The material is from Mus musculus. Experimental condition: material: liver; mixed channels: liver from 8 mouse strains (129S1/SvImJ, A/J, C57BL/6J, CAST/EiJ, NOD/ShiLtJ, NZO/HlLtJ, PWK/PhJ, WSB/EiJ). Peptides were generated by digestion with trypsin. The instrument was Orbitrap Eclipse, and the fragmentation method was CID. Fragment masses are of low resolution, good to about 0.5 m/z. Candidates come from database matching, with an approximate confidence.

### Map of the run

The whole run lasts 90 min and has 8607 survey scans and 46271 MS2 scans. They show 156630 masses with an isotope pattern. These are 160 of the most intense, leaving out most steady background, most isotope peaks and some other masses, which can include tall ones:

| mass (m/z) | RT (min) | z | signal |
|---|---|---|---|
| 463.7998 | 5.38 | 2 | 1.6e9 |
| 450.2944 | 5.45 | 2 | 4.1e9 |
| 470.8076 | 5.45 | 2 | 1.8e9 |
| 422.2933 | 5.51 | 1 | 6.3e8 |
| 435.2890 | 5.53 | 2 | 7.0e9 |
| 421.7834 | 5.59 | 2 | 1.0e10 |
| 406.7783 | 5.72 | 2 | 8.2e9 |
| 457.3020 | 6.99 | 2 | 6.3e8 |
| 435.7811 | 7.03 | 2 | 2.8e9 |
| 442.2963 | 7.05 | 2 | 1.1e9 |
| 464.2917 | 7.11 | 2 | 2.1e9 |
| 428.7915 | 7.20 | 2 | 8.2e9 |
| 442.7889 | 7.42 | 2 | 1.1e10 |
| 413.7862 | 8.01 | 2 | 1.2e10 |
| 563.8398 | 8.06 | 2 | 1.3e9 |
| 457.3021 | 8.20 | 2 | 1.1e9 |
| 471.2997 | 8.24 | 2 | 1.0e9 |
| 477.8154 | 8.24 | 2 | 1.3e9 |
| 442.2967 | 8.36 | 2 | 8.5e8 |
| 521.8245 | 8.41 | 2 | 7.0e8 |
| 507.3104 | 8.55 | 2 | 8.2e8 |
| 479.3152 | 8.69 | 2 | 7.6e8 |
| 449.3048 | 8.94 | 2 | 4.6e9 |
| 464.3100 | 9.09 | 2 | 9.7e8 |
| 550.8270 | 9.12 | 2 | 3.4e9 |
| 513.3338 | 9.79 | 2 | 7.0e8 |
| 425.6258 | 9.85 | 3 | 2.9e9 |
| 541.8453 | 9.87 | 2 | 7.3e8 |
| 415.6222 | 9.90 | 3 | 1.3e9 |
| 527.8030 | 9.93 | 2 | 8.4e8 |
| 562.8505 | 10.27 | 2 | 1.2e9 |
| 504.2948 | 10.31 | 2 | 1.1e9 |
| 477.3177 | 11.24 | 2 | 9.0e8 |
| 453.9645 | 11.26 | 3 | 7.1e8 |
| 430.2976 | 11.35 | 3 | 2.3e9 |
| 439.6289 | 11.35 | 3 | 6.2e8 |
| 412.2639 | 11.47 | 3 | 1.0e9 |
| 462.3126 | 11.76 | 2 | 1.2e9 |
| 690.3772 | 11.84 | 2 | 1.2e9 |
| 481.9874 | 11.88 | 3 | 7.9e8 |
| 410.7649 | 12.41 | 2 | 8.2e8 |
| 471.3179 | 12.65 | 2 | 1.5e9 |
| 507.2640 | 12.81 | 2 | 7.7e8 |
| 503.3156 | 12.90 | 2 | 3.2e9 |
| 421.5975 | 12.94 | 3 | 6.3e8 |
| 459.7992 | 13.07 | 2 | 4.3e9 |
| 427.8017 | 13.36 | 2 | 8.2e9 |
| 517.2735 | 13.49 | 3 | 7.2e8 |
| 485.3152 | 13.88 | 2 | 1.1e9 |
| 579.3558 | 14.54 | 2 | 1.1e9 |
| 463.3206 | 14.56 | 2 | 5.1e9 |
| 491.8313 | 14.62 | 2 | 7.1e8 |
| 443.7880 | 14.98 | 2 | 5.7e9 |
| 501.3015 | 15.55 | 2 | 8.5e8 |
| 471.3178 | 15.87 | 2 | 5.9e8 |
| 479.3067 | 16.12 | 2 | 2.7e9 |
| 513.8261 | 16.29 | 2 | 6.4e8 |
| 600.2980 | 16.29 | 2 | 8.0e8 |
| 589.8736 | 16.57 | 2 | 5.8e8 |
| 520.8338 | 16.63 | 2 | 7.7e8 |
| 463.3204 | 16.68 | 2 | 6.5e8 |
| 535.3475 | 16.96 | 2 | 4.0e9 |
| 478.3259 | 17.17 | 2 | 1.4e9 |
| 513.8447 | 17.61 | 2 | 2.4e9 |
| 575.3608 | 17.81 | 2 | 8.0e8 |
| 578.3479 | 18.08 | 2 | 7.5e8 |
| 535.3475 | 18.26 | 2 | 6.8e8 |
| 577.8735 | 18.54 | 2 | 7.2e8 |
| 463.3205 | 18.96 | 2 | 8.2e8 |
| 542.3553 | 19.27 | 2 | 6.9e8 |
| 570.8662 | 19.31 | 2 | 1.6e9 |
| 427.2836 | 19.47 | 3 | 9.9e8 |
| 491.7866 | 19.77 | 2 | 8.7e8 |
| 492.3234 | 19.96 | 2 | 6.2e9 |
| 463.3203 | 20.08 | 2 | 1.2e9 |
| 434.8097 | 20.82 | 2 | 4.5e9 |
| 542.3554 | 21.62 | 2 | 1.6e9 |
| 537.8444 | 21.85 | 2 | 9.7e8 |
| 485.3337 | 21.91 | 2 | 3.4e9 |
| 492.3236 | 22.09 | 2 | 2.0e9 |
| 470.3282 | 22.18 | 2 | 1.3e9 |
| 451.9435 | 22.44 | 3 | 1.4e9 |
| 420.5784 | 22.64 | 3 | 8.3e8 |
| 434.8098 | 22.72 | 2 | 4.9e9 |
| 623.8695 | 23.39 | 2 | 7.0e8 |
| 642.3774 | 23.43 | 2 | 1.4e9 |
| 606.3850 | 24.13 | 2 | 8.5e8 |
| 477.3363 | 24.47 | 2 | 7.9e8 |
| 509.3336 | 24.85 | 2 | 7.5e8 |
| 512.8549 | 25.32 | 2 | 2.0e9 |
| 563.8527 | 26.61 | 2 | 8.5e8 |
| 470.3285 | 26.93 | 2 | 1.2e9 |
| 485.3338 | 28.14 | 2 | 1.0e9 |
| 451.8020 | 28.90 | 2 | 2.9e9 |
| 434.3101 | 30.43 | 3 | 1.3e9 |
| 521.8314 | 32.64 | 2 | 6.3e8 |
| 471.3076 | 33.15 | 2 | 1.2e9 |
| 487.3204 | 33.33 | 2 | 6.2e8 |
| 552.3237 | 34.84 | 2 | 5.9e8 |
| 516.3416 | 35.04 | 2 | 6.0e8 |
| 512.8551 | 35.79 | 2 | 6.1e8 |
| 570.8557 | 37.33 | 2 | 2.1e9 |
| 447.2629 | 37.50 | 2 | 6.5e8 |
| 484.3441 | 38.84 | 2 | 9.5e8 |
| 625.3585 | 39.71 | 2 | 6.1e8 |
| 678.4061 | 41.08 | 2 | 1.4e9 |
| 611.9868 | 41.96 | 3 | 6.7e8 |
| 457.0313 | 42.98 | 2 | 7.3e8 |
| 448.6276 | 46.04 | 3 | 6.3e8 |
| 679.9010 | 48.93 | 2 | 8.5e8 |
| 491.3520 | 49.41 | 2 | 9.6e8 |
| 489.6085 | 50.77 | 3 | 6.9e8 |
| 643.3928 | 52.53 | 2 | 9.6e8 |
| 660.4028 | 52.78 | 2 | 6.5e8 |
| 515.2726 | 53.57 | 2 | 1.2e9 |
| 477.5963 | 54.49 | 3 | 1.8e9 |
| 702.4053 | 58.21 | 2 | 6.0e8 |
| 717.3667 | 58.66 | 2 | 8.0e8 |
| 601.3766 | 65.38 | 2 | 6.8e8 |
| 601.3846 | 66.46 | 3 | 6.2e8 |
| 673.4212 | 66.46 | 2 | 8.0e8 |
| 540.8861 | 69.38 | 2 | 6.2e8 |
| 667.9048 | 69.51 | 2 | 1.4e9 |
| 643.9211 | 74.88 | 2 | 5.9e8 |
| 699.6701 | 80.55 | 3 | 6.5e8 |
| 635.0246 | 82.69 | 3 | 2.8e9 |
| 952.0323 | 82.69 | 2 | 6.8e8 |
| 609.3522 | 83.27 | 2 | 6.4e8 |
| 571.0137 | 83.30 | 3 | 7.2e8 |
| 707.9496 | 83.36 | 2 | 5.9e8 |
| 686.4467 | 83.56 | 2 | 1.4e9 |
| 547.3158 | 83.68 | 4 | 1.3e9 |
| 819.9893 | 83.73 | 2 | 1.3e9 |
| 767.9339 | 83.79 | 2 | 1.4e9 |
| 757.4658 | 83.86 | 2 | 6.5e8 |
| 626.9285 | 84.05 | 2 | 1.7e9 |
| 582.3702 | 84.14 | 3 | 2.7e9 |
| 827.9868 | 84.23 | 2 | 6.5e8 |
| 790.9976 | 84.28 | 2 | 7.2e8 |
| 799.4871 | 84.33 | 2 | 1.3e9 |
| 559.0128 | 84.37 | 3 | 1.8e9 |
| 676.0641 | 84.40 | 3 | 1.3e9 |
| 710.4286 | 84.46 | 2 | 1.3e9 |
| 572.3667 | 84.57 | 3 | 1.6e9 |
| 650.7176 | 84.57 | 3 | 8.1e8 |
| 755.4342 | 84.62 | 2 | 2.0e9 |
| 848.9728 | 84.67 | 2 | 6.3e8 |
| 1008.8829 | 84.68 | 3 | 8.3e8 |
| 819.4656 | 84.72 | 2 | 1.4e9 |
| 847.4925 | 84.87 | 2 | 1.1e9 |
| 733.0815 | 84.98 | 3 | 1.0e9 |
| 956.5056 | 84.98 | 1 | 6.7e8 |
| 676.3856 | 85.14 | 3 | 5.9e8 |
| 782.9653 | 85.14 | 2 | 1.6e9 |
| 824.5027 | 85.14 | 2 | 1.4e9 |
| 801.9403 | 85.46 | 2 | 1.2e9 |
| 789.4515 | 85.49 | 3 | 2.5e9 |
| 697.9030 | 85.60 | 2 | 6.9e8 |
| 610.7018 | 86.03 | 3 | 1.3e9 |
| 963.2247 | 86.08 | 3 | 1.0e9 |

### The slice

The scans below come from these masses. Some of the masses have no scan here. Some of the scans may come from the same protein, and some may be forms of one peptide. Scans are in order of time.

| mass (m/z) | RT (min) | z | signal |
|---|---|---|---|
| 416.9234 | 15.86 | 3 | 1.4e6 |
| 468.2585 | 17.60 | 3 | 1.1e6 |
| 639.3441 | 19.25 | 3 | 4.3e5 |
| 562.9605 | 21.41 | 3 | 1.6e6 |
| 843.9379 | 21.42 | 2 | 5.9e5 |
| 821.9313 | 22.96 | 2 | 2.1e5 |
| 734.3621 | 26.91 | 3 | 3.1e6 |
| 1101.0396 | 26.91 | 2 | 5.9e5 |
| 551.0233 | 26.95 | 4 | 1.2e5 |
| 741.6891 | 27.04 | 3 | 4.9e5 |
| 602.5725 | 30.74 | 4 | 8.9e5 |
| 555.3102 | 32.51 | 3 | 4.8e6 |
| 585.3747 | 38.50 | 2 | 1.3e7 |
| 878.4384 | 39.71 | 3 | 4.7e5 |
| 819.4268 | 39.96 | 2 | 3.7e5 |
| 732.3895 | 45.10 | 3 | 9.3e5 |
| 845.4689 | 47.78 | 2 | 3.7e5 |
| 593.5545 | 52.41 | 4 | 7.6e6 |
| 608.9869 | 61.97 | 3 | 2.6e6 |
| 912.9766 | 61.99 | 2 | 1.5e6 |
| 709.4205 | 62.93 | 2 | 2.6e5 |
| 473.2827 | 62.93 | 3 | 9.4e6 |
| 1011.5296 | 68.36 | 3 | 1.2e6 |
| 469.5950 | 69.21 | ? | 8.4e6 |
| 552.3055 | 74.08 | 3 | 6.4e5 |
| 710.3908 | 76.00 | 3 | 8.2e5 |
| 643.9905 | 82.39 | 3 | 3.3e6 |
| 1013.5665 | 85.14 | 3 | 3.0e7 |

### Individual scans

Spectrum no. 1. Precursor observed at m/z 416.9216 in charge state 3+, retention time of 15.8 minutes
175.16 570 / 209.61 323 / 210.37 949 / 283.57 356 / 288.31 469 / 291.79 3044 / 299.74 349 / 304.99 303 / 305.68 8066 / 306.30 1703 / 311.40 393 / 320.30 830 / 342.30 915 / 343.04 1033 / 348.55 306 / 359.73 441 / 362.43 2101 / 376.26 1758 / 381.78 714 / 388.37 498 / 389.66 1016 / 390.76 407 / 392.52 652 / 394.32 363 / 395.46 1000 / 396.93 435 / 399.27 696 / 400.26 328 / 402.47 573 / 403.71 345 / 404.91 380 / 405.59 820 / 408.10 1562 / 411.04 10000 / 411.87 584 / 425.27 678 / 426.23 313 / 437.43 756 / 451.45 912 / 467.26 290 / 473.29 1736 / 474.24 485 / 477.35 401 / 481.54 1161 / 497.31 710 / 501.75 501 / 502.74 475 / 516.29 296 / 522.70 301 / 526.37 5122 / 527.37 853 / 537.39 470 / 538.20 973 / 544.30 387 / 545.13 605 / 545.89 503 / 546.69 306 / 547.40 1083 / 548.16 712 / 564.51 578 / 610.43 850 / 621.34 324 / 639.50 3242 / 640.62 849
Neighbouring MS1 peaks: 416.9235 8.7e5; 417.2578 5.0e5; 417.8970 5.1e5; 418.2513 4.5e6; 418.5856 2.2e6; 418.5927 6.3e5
Sequence: (+304.21)-APHLTHLR
Confidence in the match: 0.99
Close rivals: none close
Interpreted peaks:
175.16	y1+
288.31	y2+
291.79	y7+++
305.68	b3++
320.30	y5++
362.43	b4++
376.26	b1+
411.04	precursor-H2O+++
425.27	y3+
473.29	b2+
474.24	b2+ isotope
481.54	b6++
526.37	y4+
527.37	y4+ isotope
538.20	b7++
610.43	b3+
639.50	y5+
640.62	y5+ isotope

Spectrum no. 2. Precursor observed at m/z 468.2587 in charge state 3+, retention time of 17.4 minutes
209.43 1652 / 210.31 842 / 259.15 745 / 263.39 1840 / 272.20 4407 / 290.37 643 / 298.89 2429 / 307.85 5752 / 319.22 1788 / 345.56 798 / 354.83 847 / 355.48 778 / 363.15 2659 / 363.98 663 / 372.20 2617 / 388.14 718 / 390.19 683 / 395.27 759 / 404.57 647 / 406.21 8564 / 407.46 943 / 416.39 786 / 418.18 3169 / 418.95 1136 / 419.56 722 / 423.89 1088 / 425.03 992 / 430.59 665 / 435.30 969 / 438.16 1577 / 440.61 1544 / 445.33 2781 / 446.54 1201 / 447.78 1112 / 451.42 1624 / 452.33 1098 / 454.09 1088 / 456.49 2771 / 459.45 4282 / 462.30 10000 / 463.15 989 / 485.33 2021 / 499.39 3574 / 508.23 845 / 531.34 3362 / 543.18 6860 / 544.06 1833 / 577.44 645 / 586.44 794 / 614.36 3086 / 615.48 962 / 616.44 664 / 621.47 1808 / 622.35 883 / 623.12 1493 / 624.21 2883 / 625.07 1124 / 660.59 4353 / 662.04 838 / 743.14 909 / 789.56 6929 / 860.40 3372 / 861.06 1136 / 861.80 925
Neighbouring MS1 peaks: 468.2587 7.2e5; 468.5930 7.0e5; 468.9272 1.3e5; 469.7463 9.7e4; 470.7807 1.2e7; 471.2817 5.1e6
Sequence: (+304.21)-IIEEAHSSGR
Confidence in the match: 0.99
Close rivals: none close
Interpreted peaks:
272.20	y5++
307.85	y6++
319.22	y3+
372.20	y7++
388.14	y4-H2O+
390.19	a1+
406.21	y4+
418.18	b1+
462.30	precursor-H2O+++
499.39	b6++
531.34	b2+
543.18	y5+ or b7++
577.44	b8-H2O++
586.44	b8++
614.36	y6+
615.48	y6+ isotope
660.59	b3+
789.56	b4+
860.40	b5+

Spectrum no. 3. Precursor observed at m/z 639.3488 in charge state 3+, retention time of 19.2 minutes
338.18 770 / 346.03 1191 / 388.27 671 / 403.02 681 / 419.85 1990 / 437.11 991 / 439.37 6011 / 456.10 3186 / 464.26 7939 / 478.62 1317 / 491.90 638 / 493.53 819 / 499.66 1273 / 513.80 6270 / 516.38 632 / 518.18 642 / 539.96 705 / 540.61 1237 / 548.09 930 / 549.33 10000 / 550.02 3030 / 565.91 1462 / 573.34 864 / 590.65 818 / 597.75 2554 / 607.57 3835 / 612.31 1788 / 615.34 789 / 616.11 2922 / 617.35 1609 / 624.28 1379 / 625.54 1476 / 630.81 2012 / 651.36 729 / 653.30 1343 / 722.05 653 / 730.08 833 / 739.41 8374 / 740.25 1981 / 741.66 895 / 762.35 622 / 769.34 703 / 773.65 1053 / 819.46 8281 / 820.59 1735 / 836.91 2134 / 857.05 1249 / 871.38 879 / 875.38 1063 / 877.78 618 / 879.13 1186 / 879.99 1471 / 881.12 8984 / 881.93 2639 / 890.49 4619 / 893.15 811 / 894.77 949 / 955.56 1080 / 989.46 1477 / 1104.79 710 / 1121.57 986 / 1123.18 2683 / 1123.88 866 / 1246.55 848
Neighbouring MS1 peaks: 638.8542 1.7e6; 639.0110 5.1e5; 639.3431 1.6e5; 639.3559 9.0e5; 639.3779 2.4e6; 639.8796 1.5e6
Sequence: (+304.21)-RETVHVAPAPDTYR
Confidence in the match: 0.99
Close rivals: none close
Interpreted peaks:
338.18	y2+
439.37	y3+
464.26	b5++
493.53	b11+++
513.80	b6++
540.61	b7-H2O++
549.33	b7++
573.34	b2-NH3+
597.75	b8++
651.36	y5+
739.41	b11++
819.46	y7+
820.59	y7+ isotope
871.38	b13++
890.49	y8+
989.46	y9+

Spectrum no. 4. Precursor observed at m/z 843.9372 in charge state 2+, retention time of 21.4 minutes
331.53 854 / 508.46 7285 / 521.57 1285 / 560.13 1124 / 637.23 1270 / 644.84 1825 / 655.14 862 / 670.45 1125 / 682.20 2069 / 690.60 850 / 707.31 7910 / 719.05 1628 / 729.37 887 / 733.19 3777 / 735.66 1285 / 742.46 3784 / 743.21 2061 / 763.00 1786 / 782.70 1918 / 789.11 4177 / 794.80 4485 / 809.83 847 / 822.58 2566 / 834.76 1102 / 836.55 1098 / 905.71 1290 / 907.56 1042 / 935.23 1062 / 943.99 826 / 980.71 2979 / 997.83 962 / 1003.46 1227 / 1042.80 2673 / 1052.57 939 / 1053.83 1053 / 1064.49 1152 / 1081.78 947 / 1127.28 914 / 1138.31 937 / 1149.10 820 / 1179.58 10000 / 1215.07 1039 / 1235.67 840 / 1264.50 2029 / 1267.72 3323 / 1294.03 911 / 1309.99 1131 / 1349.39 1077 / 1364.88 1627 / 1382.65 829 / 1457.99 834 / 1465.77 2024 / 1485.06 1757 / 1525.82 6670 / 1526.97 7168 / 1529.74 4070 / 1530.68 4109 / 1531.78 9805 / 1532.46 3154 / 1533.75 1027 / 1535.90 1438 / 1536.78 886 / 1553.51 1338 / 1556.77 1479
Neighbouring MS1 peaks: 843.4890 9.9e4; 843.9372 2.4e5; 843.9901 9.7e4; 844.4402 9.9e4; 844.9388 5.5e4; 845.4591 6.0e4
Sequence: (+304.21)-DTGEEVEDGK(+304.21)
Confidence in the match: 0.98
Close rivals: none close
Interpreted peaks:
508.46	y2+
707.31	b4+
836.55	b5+
907.56	a6+
980.71	y6+
1064.49	b7+
1179.58	b8+
1267.72	y9+

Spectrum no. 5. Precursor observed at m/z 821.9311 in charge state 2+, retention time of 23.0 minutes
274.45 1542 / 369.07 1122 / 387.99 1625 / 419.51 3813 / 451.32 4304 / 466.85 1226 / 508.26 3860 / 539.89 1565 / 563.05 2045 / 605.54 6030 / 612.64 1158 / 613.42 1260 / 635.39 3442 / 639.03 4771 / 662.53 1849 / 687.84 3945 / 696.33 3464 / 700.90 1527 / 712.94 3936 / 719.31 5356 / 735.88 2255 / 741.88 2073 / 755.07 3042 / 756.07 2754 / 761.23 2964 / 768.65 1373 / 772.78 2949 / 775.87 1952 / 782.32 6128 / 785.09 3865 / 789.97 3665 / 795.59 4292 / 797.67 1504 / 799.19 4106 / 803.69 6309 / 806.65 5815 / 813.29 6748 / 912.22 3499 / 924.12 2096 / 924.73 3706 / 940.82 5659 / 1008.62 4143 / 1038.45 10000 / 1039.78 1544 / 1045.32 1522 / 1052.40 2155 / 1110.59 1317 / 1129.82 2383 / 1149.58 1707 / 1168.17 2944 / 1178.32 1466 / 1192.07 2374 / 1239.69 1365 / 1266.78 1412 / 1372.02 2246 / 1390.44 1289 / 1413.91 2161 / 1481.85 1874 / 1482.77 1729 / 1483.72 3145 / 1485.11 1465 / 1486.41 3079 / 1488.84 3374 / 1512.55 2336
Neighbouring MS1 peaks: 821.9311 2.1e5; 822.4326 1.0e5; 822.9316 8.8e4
Sequence: (+304.21)-C(+57.02)VAC(+57.02)ENPGK(+304.21)
Confidence in the match: 0.99
Close rivals: none close
Interpreted peaks:
451.32	y1+
508.26	y2+
605.54	y3+
635.39	b3+
719.31	y4+
795.59	b4+
813.29	precursor-H2O++
1008.62	y6+
1038.45	b6+

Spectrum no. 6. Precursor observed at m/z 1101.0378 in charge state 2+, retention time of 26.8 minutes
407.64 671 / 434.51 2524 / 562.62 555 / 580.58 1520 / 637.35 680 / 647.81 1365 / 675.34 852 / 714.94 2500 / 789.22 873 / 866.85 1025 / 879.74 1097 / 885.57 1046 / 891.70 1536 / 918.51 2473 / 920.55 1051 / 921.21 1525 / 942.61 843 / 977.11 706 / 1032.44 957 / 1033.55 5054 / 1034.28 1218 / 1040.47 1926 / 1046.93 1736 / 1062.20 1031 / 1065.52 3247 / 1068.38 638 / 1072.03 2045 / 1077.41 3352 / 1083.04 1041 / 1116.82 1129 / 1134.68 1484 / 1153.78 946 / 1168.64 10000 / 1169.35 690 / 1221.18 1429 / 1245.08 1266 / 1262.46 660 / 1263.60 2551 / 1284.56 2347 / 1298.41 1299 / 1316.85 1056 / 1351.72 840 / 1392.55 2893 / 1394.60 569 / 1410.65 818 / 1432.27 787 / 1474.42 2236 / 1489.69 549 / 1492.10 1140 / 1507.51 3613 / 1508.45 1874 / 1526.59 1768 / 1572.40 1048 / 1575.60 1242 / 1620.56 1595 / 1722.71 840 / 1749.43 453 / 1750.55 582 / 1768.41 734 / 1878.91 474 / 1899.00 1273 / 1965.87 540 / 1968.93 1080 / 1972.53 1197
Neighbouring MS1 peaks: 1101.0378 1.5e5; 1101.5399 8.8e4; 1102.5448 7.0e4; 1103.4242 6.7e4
Sequence: (+304.21)-EQINEDTEEDGGEK(+304.21)
Confidence in the match: 0.99
Close rivals: none close
Interpreted peaks:
434.51	b1+ or y1-NH3+
580.58	y2+
637.35	y3+
675.34	b3+
918.51	b5+
920.55	y6-H2O+
1033.55	b6+
1134.68	b7+
1168.64	y8+
1263.60	b8+
1392.55	b9+
1394.60	y10-H2O+
1489.69	b10-H2O+
1507.51	b10+
1508.45	b10+ isotope
1526.59	y11+
1750.55	b13+

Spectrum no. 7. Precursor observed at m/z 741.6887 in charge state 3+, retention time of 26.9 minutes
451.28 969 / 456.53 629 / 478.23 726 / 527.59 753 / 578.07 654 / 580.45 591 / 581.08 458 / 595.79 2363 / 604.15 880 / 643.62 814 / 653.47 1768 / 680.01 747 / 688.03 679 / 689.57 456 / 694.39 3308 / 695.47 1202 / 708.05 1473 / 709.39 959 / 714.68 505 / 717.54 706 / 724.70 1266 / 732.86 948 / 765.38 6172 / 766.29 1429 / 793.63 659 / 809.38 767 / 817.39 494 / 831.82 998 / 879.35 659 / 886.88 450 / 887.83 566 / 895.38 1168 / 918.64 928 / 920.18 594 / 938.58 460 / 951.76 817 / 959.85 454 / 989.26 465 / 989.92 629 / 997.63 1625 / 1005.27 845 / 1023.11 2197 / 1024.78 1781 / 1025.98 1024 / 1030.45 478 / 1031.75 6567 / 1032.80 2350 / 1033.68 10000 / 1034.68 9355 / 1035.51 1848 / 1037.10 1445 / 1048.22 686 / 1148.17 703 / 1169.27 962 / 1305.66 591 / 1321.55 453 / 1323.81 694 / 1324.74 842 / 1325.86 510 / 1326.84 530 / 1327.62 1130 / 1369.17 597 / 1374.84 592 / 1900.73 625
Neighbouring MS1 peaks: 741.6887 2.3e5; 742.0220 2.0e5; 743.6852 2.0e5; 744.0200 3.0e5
Relative to scan 6, the neutral mass is about 21.98 Da heavier. Shared peaks include scan 6's b5+, b6+ and y2+.
Sequence: (+304.21)-EQINEDTEEDGGEK(+304.21) with a sodium ion in place of a proton (+21.982 Da) (unlocalised)
Confidence in the match: 0.90
Close rivals: none close
Interpreted peaks:
451.28	y1+
580.45	y2+
595.79	y8++
643.62	b8++
653.47	y9++
694.39	y4+
695.47	y4+ isotope
708.05	b9++
765.38	b10++
809.38	y5+
831.82	y12++
895.38	y13++
918.64	b5+
938.58	y6+
1033.68	b6+
1305.66	y9+

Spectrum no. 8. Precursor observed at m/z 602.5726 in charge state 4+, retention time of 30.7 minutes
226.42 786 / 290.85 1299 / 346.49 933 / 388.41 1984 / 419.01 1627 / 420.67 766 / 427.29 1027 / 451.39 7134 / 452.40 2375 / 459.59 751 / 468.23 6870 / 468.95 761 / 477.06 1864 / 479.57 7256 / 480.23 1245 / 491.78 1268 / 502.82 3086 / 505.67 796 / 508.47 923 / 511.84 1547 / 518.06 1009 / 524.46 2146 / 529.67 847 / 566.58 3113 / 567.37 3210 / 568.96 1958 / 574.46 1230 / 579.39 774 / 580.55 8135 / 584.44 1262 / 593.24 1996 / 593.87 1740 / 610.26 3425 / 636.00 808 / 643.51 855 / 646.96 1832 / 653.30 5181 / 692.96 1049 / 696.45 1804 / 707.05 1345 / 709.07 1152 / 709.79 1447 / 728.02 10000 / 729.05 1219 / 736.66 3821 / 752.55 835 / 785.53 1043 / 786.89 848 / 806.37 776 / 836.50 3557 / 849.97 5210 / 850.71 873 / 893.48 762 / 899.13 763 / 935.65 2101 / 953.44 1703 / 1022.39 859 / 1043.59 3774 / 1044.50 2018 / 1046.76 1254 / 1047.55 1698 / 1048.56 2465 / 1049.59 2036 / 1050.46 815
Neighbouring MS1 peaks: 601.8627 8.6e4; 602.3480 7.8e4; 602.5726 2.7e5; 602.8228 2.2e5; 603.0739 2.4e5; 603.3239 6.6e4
Sequence: (+304.21)-SEDAEVSK(+304.21)DEEEK(+304.21)
Confidence in the match: 0.99
Close rivals: none close
Interpreted peaks:
226.42	y1++
290.85	y2++
451.39	y1+
452.40	y1+ isotope
459.59	b6-H2O++
468.23	b6++
502.82	b7-H2O++
511.84	b7++
580.55	y2+
728.02	b8++
785.53	b9++
786.89	y8++
836.50	b5+
849.97	b10++
953.44	y5+

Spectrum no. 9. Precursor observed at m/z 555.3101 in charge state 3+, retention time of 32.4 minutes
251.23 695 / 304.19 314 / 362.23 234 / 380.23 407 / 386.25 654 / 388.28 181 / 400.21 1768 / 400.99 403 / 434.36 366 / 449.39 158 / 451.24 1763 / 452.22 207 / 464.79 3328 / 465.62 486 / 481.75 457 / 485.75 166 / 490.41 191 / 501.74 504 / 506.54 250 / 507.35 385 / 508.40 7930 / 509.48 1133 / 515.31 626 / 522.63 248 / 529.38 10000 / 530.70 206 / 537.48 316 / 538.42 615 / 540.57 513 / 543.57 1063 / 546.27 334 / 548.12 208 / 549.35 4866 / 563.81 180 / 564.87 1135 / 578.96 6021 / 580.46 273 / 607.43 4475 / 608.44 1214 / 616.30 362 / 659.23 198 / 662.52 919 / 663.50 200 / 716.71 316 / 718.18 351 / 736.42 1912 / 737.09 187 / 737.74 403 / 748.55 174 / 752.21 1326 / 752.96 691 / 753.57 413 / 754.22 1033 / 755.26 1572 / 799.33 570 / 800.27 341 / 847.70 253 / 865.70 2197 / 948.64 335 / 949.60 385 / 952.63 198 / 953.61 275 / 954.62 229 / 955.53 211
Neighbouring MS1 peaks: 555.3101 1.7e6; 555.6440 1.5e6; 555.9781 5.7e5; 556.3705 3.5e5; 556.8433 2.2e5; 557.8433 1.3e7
Sequence: (+304.21)-EDLHEEVGK(+304.21)
Confidence in the match: 0.99
Close rivals: none close
Interpreted peaks:
400.21	b4++
451.24	y1+
452.22	y1+ isotope
464.79	b5++
508.40	y2+
509.48	y2+ isotope
529.38	b6++
578.96	b7++
607.43	y3+
608.44	y3+ isotope
662.52	b3+
663.50	b3+ isotope
736.42	y4+
799.33	b4+
800.27	b4+ isotope
865.70	y5+

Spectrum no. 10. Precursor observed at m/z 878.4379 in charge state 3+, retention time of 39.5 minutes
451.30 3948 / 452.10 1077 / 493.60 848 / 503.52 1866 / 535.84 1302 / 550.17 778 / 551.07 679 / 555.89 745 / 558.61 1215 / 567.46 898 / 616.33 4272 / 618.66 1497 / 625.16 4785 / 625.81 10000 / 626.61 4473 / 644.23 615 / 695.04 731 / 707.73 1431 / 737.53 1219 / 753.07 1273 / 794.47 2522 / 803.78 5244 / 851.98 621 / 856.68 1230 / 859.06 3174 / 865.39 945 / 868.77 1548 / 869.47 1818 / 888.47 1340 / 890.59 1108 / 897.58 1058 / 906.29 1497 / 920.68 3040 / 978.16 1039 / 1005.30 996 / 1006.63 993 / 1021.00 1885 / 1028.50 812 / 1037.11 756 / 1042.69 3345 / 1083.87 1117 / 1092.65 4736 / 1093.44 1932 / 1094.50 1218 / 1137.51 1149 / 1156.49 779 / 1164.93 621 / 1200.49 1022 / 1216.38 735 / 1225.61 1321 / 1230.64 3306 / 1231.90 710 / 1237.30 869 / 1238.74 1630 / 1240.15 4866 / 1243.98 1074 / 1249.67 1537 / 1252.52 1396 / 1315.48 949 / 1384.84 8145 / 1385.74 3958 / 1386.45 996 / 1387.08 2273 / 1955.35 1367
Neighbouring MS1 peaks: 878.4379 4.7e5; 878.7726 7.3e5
Sequence: (+304.21)-YREDHEDPSTAYADEVK(+304.21)
Confidence in the match: 0.99
Close rivals: none close
Interpreted peaks:
451.30	y1+
452.10	y1+ isotope
503.52	b5++
625.16	b7++
644.23	y9++
794.47	y4+
803.78	b11++
865.39	y5+
868.77	b4+
920.68	b13++
978.16	b14++
1005.30	y15++ or b5+
1028.50	y6+
1042.69	b15++
1083.87	y16++
1200.49	y8+
1249.67	b7+
1384.84	y10+
1385.74	y10+ isotope

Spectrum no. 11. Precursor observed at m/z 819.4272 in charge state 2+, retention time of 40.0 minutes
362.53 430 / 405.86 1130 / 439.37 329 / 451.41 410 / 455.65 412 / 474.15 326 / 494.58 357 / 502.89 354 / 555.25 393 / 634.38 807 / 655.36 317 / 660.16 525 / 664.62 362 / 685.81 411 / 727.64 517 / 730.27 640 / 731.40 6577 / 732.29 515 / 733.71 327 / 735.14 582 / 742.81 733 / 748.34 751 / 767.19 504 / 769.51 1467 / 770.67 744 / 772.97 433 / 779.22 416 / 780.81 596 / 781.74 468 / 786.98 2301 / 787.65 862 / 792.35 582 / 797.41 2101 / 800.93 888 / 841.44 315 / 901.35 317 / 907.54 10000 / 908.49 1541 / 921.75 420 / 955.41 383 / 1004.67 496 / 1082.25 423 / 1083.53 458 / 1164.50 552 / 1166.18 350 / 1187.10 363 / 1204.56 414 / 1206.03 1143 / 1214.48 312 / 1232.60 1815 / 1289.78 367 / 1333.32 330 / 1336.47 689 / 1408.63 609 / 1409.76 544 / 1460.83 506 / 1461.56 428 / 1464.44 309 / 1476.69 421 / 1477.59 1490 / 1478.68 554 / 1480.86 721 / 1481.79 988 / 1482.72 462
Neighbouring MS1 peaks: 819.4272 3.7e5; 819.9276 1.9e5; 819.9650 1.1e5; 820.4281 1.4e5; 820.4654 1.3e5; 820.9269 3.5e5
Sequence: (+304.21)-TPLDPYSQEQR
Confidence in the match: 0.80
Close rivals: none close
Interpreted peaks:
405.86	y6++
731.40	b4+
732.29	b4+ isotope
792.35	y6-H2O+
907.54	y7+
908.49	y7+ isotope
1214.48	y10-H2O+
1232.60	y10+

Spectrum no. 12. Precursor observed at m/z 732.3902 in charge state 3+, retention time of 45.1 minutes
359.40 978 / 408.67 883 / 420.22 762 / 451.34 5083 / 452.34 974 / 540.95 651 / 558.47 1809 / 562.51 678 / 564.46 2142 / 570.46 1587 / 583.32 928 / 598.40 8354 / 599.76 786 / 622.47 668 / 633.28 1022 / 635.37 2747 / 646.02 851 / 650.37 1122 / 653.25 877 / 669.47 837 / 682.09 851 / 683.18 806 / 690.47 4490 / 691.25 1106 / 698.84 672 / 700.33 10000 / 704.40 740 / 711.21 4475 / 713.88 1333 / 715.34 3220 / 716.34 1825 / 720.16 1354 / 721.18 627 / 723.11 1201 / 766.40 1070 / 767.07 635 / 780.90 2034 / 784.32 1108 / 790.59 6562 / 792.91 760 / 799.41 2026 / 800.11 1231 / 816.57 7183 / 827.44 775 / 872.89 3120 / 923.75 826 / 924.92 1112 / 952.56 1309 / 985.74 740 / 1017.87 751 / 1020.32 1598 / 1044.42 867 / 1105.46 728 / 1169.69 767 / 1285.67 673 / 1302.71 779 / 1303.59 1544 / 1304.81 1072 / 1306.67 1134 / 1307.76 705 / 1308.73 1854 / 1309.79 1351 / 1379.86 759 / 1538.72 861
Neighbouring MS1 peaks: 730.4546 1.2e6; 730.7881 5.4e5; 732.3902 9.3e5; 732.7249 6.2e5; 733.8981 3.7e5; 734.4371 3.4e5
Sequence: (+304.21)-AGHM(+15.99)VPSDQGEMALK(+304.21)
Confidence in the match: 0.99
Close rivals: none close
Interpreted peaks:
359.40	b4++
408.67	b5++
451.34	y1+
452.34	y1+ isotope
540.95	y7++
558.47	b8++
564.46	y2+
570.46	b3+
598.40	y8++
622.47	b9++
635.37	y3+
690.47	y10++
715.34	b11++
766.40	y4+
780.90	b12++
816.57	b13++ or b5+
872.89	b14++
952.56	y6+
1379.86	y10+

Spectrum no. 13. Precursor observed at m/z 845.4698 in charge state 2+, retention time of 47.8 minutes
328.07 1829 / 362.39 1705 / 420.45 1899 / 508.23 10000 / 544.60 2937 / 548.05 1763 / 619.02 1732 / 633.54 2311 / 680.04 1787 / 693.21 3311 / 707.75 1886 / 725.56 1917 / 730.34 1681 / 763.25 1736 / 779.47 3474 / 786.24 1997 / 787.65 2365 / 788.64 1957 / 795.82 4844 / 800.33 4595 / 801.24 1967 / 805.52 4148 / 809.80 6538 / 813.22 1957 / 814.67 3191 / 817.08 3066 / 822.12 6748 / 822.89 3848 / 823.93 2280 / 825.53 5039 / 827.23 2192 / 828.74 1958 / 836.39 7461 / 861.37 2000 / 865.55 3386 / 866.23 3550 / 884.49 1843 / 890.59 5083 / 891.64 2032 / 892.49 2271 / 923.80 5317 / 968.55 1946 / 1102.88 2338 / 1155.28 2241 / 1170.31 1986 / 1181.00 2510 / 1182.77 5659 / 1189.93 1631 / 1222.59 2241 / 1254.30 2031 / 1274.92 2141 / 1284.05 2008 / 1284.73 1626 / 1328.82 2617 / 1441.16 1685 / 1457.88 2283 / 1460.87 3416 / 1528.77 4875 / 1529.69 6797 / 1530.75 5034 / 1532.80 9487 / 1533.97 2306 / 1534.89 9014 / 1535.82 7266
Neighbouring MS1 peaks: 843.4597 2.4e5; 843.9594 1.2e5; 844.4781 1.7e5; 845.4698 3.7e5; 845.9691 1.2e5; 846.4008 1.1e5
Sequence: no peptide assigned

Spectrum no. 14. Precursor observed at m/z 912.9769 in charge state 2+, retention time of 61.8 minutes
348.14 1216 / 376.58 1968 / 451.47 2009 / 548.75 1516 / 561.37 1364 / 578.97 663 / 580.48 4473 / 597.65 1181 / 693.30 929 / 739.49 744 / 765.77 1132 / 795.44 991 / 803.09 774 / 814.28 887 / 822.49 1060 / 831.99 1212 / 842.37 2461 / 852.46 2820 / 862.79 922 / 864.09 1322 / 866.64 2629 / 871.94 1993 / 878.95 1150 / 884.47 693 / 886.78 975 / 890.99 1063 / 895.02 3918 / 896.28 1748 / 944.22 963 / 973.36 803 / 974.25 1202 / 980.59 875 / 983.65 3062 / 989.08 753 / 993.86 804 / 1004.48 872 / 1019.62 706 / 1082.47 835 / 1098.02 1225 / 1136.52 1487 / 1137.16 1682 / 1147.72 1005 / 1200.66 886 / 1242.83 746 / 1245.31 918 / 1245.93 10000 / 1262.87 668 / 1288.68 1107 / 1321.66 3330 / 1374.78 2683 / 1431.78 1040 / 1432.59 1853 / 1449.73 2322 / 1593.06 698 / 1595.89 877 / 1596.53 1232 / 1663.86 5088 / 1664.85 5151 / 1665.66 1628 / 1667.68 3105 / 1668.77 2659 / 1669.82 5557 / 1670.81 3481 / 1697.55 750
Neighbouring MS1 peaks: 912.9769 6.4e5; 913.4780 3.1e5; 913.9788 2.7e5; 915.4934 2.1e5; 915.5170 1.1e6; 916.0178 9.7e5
Sequence: (+304.21)-AQGQYMFDEK(+304.21)
Confidence in the match: 0.99
Close rivals: none close
Interpreted peaks:
376.58	b1+
451.47	y1+
561.37	b3+
580.48	y2+
842.37	y4+
852.46	b5+
973.36	y5+
983.65	b6+
1136.52	y6+
1245.93	b8+
1321.66	y8+
1374.78	b9+
1431.78	y9-H2O+
1449.73	y9+

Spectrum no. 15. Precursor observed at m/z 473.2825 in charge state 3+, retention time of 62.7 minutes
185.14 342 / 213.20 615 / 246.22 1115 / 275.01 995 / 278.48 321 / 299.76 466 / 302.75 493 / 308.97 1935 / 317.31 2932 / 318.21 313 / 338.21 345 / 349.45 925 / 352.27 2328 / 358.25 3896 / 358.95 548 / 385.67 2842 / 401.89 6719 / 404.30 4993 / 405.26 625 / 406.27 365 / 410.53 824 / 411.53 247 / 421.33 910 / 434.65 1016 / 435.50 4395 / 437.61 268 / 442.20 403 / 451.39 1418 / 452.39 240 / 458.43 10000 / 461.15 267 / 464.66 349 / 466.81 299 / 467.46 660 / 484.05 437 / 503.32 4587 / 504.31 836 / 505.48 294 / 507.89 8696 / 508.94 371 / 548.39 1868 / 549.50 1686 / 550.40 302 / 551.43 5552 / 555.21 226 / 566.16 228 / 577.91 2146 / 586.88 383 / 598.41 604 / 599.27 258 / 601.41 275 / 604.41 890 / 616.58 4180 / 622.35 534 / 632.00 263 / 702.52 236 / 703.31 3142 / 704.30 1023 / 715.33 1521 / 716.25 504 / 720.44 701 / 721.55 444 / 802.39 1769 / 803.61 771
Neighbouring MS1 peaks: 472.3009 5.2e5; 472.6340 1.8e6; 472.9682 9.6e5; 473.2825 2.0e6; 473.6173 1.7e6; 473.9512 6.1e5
Sequence: (+304.21)-SDPVVIVSAAR
Confidence in the match: 0.99
Close rivals: none close
Interpreted peaks:
246.22	y2+
308.97	y6++
317.31	y3+
349.45	y7-H2O++
352.27	b4++
358.25	y7++
401.89	b5++
404.30	y4+
405.26	y4+ isotope
458.43	b6++
503.32	y5+
504.31	y5+ isotope
507.89	b7++
551.43	b8++
577.91	b9-H2O++
604.41	b3+
616.58	y6+
703.31	b4+
704.30	b4+ isotope
715.33	y7+
716.25	y7+ isotope
802.39	b5+

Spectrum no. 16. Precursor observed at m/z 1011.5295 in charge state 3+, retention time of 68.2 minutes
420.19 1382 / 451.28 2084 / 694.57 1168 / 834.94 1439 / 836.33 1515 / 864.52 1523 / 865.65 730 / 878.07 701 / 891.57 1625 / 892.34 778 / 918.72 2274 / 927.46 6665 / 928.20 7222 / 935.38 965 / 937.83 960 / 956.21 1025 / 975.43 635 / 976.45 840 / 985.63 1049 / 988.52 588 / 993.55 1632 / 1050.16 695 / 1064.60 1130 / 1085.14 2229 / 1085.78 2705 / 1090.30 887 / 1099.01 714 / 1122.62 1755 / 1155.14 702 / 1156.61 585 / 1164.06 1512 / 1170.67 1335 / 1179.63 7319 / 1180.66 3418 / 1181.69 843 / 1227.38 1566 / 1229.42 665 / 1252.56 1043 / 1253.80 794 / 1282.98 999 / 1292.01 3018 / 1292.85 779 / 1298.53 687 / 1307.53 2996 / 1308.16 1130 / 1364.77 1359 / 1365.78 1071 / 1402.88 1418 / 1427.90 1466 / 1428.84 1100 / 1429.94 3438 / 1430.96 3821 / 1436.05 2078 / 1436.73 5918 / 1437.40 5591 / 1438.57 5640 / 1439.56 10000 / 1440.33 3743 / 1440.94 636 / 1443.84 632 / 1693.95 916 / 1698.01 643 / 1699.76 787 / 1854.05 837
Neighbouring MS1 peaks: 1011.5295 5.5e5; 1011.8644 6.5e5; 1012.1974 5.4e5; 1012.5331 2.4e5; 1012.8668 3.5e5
Relative to scan 4, this peptide measures about 1345.71 Da heavier. Shared peaks include scan 4's b5+, b7+ and b8+. Moved by the same mass: scan 4's y2+ to 1854.05 (y11+ here).
Sequence: (+304.21)-DTGEEVEDGK(+304.21)IEEEGLNEK(+304.21)
Confidence in the match: 0.99
Close rivals: none close
Interpreted peaks:
420.19	b1+
451.28	y1+
834.94	b10++
836.33	b5+
864.52	y5+
865.65	y5+ isotope
891.57	b11++
918.72	y11-H2O++
927.46	y11++
935.38	b6+
956.21	b12++
993.55	y6+
1064.60	b7+
1085.14	b14++
1090.30	y14-H2O++
1099.01	y14++
1122.62	y7+
1164.06	y15++
1179.63	b8+
1180.66	b8+ isotope
1227.38	b17++
1292.01	b18++
1307.53	y18++
1364.77	y9+
1365.78	y9+ isotope
1854.05	y11+

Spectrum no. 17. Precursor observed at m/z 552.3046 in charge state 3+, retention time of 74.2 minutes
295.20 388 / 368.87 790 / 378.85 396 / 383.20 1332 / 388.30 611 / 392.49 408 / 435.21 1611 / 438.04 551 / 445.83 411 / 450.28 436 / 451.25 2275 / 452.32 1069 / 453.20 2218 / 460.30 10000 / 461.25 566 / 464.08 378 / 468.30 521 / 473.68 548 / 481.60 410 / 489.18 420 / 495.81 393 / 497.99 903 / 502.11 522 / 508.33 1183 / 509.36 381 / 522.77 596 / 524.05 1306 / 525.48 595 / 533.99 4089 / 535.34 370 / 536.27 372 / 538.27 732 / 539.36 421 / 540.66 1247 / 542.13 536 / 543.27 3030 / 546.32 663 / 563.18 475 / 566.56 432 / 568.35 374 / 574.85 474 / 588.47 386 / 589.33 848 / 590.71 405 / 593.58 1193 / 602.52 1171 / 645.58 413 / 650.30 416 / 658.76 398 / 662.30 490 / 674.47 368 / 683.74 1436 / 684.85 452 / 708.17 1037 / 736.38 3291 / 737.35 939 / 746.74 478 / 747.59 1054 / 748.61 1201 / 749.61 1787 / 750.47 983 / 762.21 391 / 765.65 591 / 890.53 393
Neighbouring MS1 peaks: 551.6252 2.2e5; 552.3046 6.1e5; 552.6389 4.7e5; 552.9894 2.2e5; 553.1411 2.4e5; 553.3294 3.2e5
Sequence: (+304.21)-FHFPGPC(+57.02)GK(+304.21)
Confidence in the match: 0.90
Close rivals: none close
Interpreted peaks:
383.20	y4++
445.83	b5++
451.25	y1+
460.30	y6++
508.33	y2+
509.36	y2+ isotope
533.99	y7++
589.33	b2+
602.52	y8++
650.30	y3-H2O+
736.38	b3+
737.35	b3+ isotope
890.53	b5+

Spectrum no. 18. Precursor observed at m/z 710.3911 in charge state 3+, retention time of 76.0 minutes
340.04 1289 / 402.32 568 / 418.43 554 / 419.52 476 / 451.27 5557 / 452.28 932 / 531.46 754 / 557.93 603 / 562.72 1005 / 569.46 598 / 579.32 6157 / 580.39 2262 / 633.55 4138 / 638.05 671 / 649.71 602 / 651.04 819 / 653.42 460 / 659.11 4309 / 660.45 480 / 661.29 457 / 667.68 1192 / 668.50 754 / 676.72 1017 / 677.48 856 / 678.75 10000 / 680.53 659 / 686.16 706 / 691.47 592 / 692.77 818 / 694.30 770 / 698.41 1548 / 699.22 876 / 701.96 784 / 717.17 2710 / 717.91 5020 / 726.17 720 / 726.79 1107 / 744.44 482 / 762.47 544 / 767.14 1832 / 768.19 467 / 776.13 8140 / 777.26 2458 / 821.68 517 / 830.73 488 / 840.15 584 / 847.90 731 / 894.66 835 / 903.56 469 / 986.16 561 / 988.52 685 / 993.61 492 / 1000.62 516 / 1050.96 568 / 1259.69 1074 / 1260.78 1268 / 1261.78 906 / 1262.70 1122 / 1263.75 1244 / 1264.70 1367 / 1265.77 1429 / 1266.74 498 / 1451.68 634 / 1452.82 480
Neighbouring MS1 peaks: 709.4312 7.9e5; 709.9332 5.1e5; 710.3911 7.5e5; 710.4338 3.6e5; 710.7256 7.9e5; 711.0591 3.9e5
Sequence: (+304.21)-ILDDSDSNTSVVQK(+304.21)
Confidence in the match: 0.99
Close rivals: none close
Interpreted peaks:
340.04	y3++
418.43	b1+
451.27	y1+
452.28	y1+ isotope
579.32	y2+
580.39	y2+ isotope
633.55	b9++
660.45	y3-H2O+
667.68	b10-H2O++
676.72	b10++
678.75	y3+
717.17	b11-H2O++
726.79	b11++
767.14	b12-H2O++
776.13	b12++
840.15	b13++
1264.70	y9-NH3+
1265.77	b9+
1266.74	b9+ isotope
1451.68	b11+
1452.82	b11+ isotope

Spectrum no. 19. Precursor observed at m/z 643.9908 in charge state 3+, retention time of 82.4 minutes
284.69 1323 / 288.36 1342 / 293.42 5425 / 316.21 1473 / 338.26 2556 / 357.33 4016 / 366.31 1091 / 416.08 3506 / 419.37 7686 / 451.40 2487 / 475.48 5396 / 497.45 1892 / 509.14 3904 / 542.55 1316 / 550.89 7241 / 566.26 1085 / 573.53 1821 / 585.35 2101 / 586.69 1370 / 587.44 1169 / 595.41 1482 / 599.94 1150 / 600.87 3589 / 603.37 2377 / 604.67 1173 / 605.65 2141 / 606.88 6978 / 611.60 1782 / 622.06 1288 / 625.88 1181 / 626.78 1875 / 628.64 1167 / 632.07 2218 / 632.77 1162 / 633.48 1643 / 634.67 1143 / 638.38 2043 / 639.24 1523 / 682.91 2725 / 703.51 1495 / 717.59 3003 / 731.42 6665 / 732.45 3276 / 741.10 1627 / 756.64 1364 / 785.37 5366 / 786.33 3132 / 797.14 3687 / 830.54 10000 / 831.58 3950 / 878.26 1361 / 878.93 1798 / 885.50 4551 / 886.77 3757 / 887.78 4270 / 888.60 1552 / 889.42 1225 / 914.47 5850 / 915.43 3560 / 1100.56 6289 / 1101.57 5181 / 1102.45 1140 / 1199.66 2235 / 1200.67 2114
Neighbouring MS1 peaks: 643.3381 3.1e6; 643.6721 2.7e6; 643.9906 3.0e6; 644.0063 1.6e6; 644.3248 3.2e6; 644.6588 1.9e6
Sequence: (+304.21)-NPSQVWEFYHYR
Confidence in the match: 0.99
Close rivals: none close
Interpreted peaks:
338.26	y2+
419.37	b1+
475.48	y3+
509.14	b6++
550.89	y7++
573.53	b7++
585.35	b3-H2O+
603.37	b3+
638.38	y4+
703.51	a4+
731.42	b4+
732.45	b4+ isotope
756.64	y11++
785.37	y5+
786.33	y5+ isotope
797.14	b10++
830.54	b5+
831.58	b5+ isotope
914.47	y6+
915.43	y6+ isotope
1100.56	y7+
1101.57	y7+ isotope
1199.66	y8+
1200.67	y8+ isotope

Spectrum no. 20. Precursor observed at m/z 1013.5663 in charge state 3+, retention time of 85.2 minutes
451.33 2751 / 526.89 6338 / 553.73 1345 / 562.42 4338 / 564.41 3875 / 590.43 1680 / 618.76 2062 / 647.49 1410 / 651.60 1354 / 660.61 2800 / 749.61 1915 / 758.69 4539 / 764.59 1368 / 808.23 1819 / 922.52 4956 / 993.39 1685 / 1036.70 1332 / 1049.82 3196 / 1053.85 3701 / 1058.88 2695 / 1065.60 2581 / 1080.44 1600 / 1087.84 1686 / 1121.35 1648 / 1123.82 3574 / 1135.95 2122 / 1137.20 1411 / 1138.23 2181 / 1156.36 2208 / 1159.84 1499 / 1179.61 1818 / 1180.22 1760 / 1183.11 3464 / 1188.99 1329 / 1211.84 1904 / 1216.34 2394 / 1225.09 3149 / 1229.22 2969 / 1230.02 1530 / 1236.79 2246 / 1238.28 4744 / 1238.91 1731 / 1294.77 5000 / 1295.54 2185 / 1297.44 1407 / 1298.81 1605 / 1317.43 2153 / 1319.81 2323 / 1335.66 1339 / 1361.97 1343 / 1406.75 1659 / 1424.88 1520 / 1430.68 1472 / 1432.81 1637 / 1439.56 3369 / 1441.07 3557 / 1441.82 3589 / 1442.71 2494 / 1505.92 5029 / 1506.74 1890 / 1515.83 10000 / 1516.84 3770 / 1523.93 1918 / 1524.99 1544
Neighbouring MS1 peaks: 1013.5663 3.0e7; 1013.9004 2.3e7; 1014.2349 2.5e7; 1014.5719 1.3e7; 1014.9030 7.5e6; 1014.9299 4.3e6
Sequence: (+304.21)-TAIGSFNGALSTVPVHEMGTTVIK(+304.21)
Confidence in the match: 0.99
Close rivals: none close
Interpreted peaks:
451.33	y1+
562.42	a3+
564.41	y2+
590.43	b3+
647.49	b4+
660.61	y9++
758.69	y11++
764.59	y4+
808.23	y12++
922.52	y6+
1036.70	y7-NH3+
1053.85	y7+
1087.84	b19++
1123.82	b9+
1138.23	b20++
1179.61	b21-H2O++
1188.99	b21++
1216.34	y21-H2O++
1225.09	y21++
1229.22	b22-H2O++
1236.79	b10+
1238.28	b22++
1294.77	b23++
1317.43	y23++
1319.81	y9+
1406.75	b12-H2O+
1424.88	b12+
1515.83	y11+
1516.84	y11+ isotope
1523.93	b13+
1524.99	b13+ isotope

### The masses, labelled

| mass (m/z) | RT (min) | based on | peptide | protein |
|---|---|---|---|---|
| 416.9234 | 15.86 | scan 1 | (+304.21)-APHLTHLR | Acat2 |
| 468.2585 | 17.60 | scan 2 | (+304.21)-IIEEAHSSGR | Etnppl |
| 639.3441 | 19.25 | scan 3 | (+304.21)-RETVHVAPAPDTYR | Etnppl |
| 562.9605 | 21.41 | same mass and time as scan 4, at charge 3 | (+304.21)-DTGEEVEDGK(+304.21) | Hmgn5 |
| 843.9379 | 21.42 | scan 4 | (+304.21)-DTGEEVEDGK(+304.21) | Hmgn5 |
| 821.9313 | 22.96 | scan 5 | (+304.21)-C(+57.02)VAC(+57.02)ENPGK(+304.21) | Ranbp2 |
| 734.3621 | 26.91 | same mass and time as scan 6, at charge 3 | (+304.21)-EQINEDTEEDGGEK(+304.21) | Hmgn5 |
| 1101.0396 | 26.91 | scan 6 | (+304.21)-EQINEDTEEDGGEK(+304.21) | Hmgn5 |
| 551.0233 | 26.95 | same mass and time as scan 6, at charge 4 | (+304.21)-EQINEDTEEDGGEK(+304.21) | Hmgn5 |
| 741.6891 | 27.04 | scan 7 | (+304.21)-EQINEDTEEDGGEK(+304.21) plus a sodium ion in place of a proton (+21.982 Da), site not determined | Hmgn5 |
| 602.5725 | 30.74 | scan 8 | (+304.21)-SEDAEVSK(+304.21)DEEEK(+304.21) | Hmgn5 |
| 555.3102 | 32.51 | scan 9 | (+304.21)-EDLHEEVGK(+304.21) | Hmgn5 |
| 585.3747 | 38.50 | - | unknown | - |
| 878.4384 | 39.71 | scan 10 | (+304.21)-YREDHEDPSTAYADEVK(+304.21) | Etnppl |
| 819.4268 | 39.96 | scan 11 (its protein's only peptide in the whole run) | (+304.21)-TPLDPYSQEQR (uncertain) | Elmo3, if the peptide is right (rests on one peptide) |
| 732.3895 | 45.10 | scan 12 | (+304.21)-AGHM(+15.99)VPSDQGEMALK(+304.21) | Scpep1 |
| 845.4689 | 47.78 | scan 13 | unknown | - |
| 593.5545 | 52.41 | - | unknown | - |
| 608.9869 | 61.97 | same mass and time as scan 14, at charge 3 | (+304.21)-AQGQYMFDEK(+304.21) | Etnppl |
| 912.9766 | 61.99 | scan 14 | (+304.21)-AQGQYMFDEK(+304.21) | Etnppl |
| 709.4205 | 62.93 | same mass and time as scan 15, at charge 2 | (+304.21)-SDPVVIVSAAR | Acat2 |
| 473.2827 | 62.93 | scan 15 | (+304.21)-SDPVVIVSAAR | Acat2 |
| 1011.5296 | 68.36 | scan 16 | (+304.21)-DTGEEVEDGK(+304.21)IEEEGLNEK(+304.21) | Hmgn5 |
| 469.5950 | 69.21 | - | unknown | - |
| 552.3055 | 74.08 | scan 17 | (+304.21)-FHFPGPC(+57.02)GK(+304.21) | Sirt5 |
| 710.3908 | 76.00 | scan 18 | (+304.21)-ILDDSDSNTSVVQK(+304.21) | Ranbp2 |
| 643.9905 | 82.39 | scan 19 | (+304.21)-NPSQVWEFYHYR | Sirt5 |
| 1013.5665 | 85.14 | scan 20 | (+304.21)-TAIGSFNGALSTVPVHEMGTTVIK(+304.21) | Acat2 |

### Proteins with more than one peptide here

- Scans 1, 15 and 20: 3 peptides of Acetyl-CoA acetyltransferase, cytosolic (Acat2, Q8CAY6). These scans cover residues 5-39 and 125-132 of its 397 residues.
- Scans 2, 3, 10 and 14: 4 peptides of Ethanolamine-phosphate phospho-lyase (Etnppl, Q8BWU8). These scans cover residues 36-45, 162-175, 178-194 and 196-205 of its 499 residues.
- Scans 4, 6, 7, 8, 9 and 16: 5 peptides of High mobility group nucleosome-binding domain-containing protein 5 (Hmgn5, Q9JL35). These scans cover residues 99-112, 143-161, 167-179 and 246-254 of its 406 residues.
- Scans 5 and 18: 2 peptides of E3 SUMO-protein ligase RanBP2 (Ranbp2, Q9ERU9). These scans cover residues 721-734 and 1489-1497 of its 3053 residues.
- Scans 17 and 19: 2 peptides of NAD-dependent protein deacylase sirtuin-5, mitochondrial (Sirt5, Q8K2C6). These scans cover residues 94-105 and 287-295 of its 310 residues.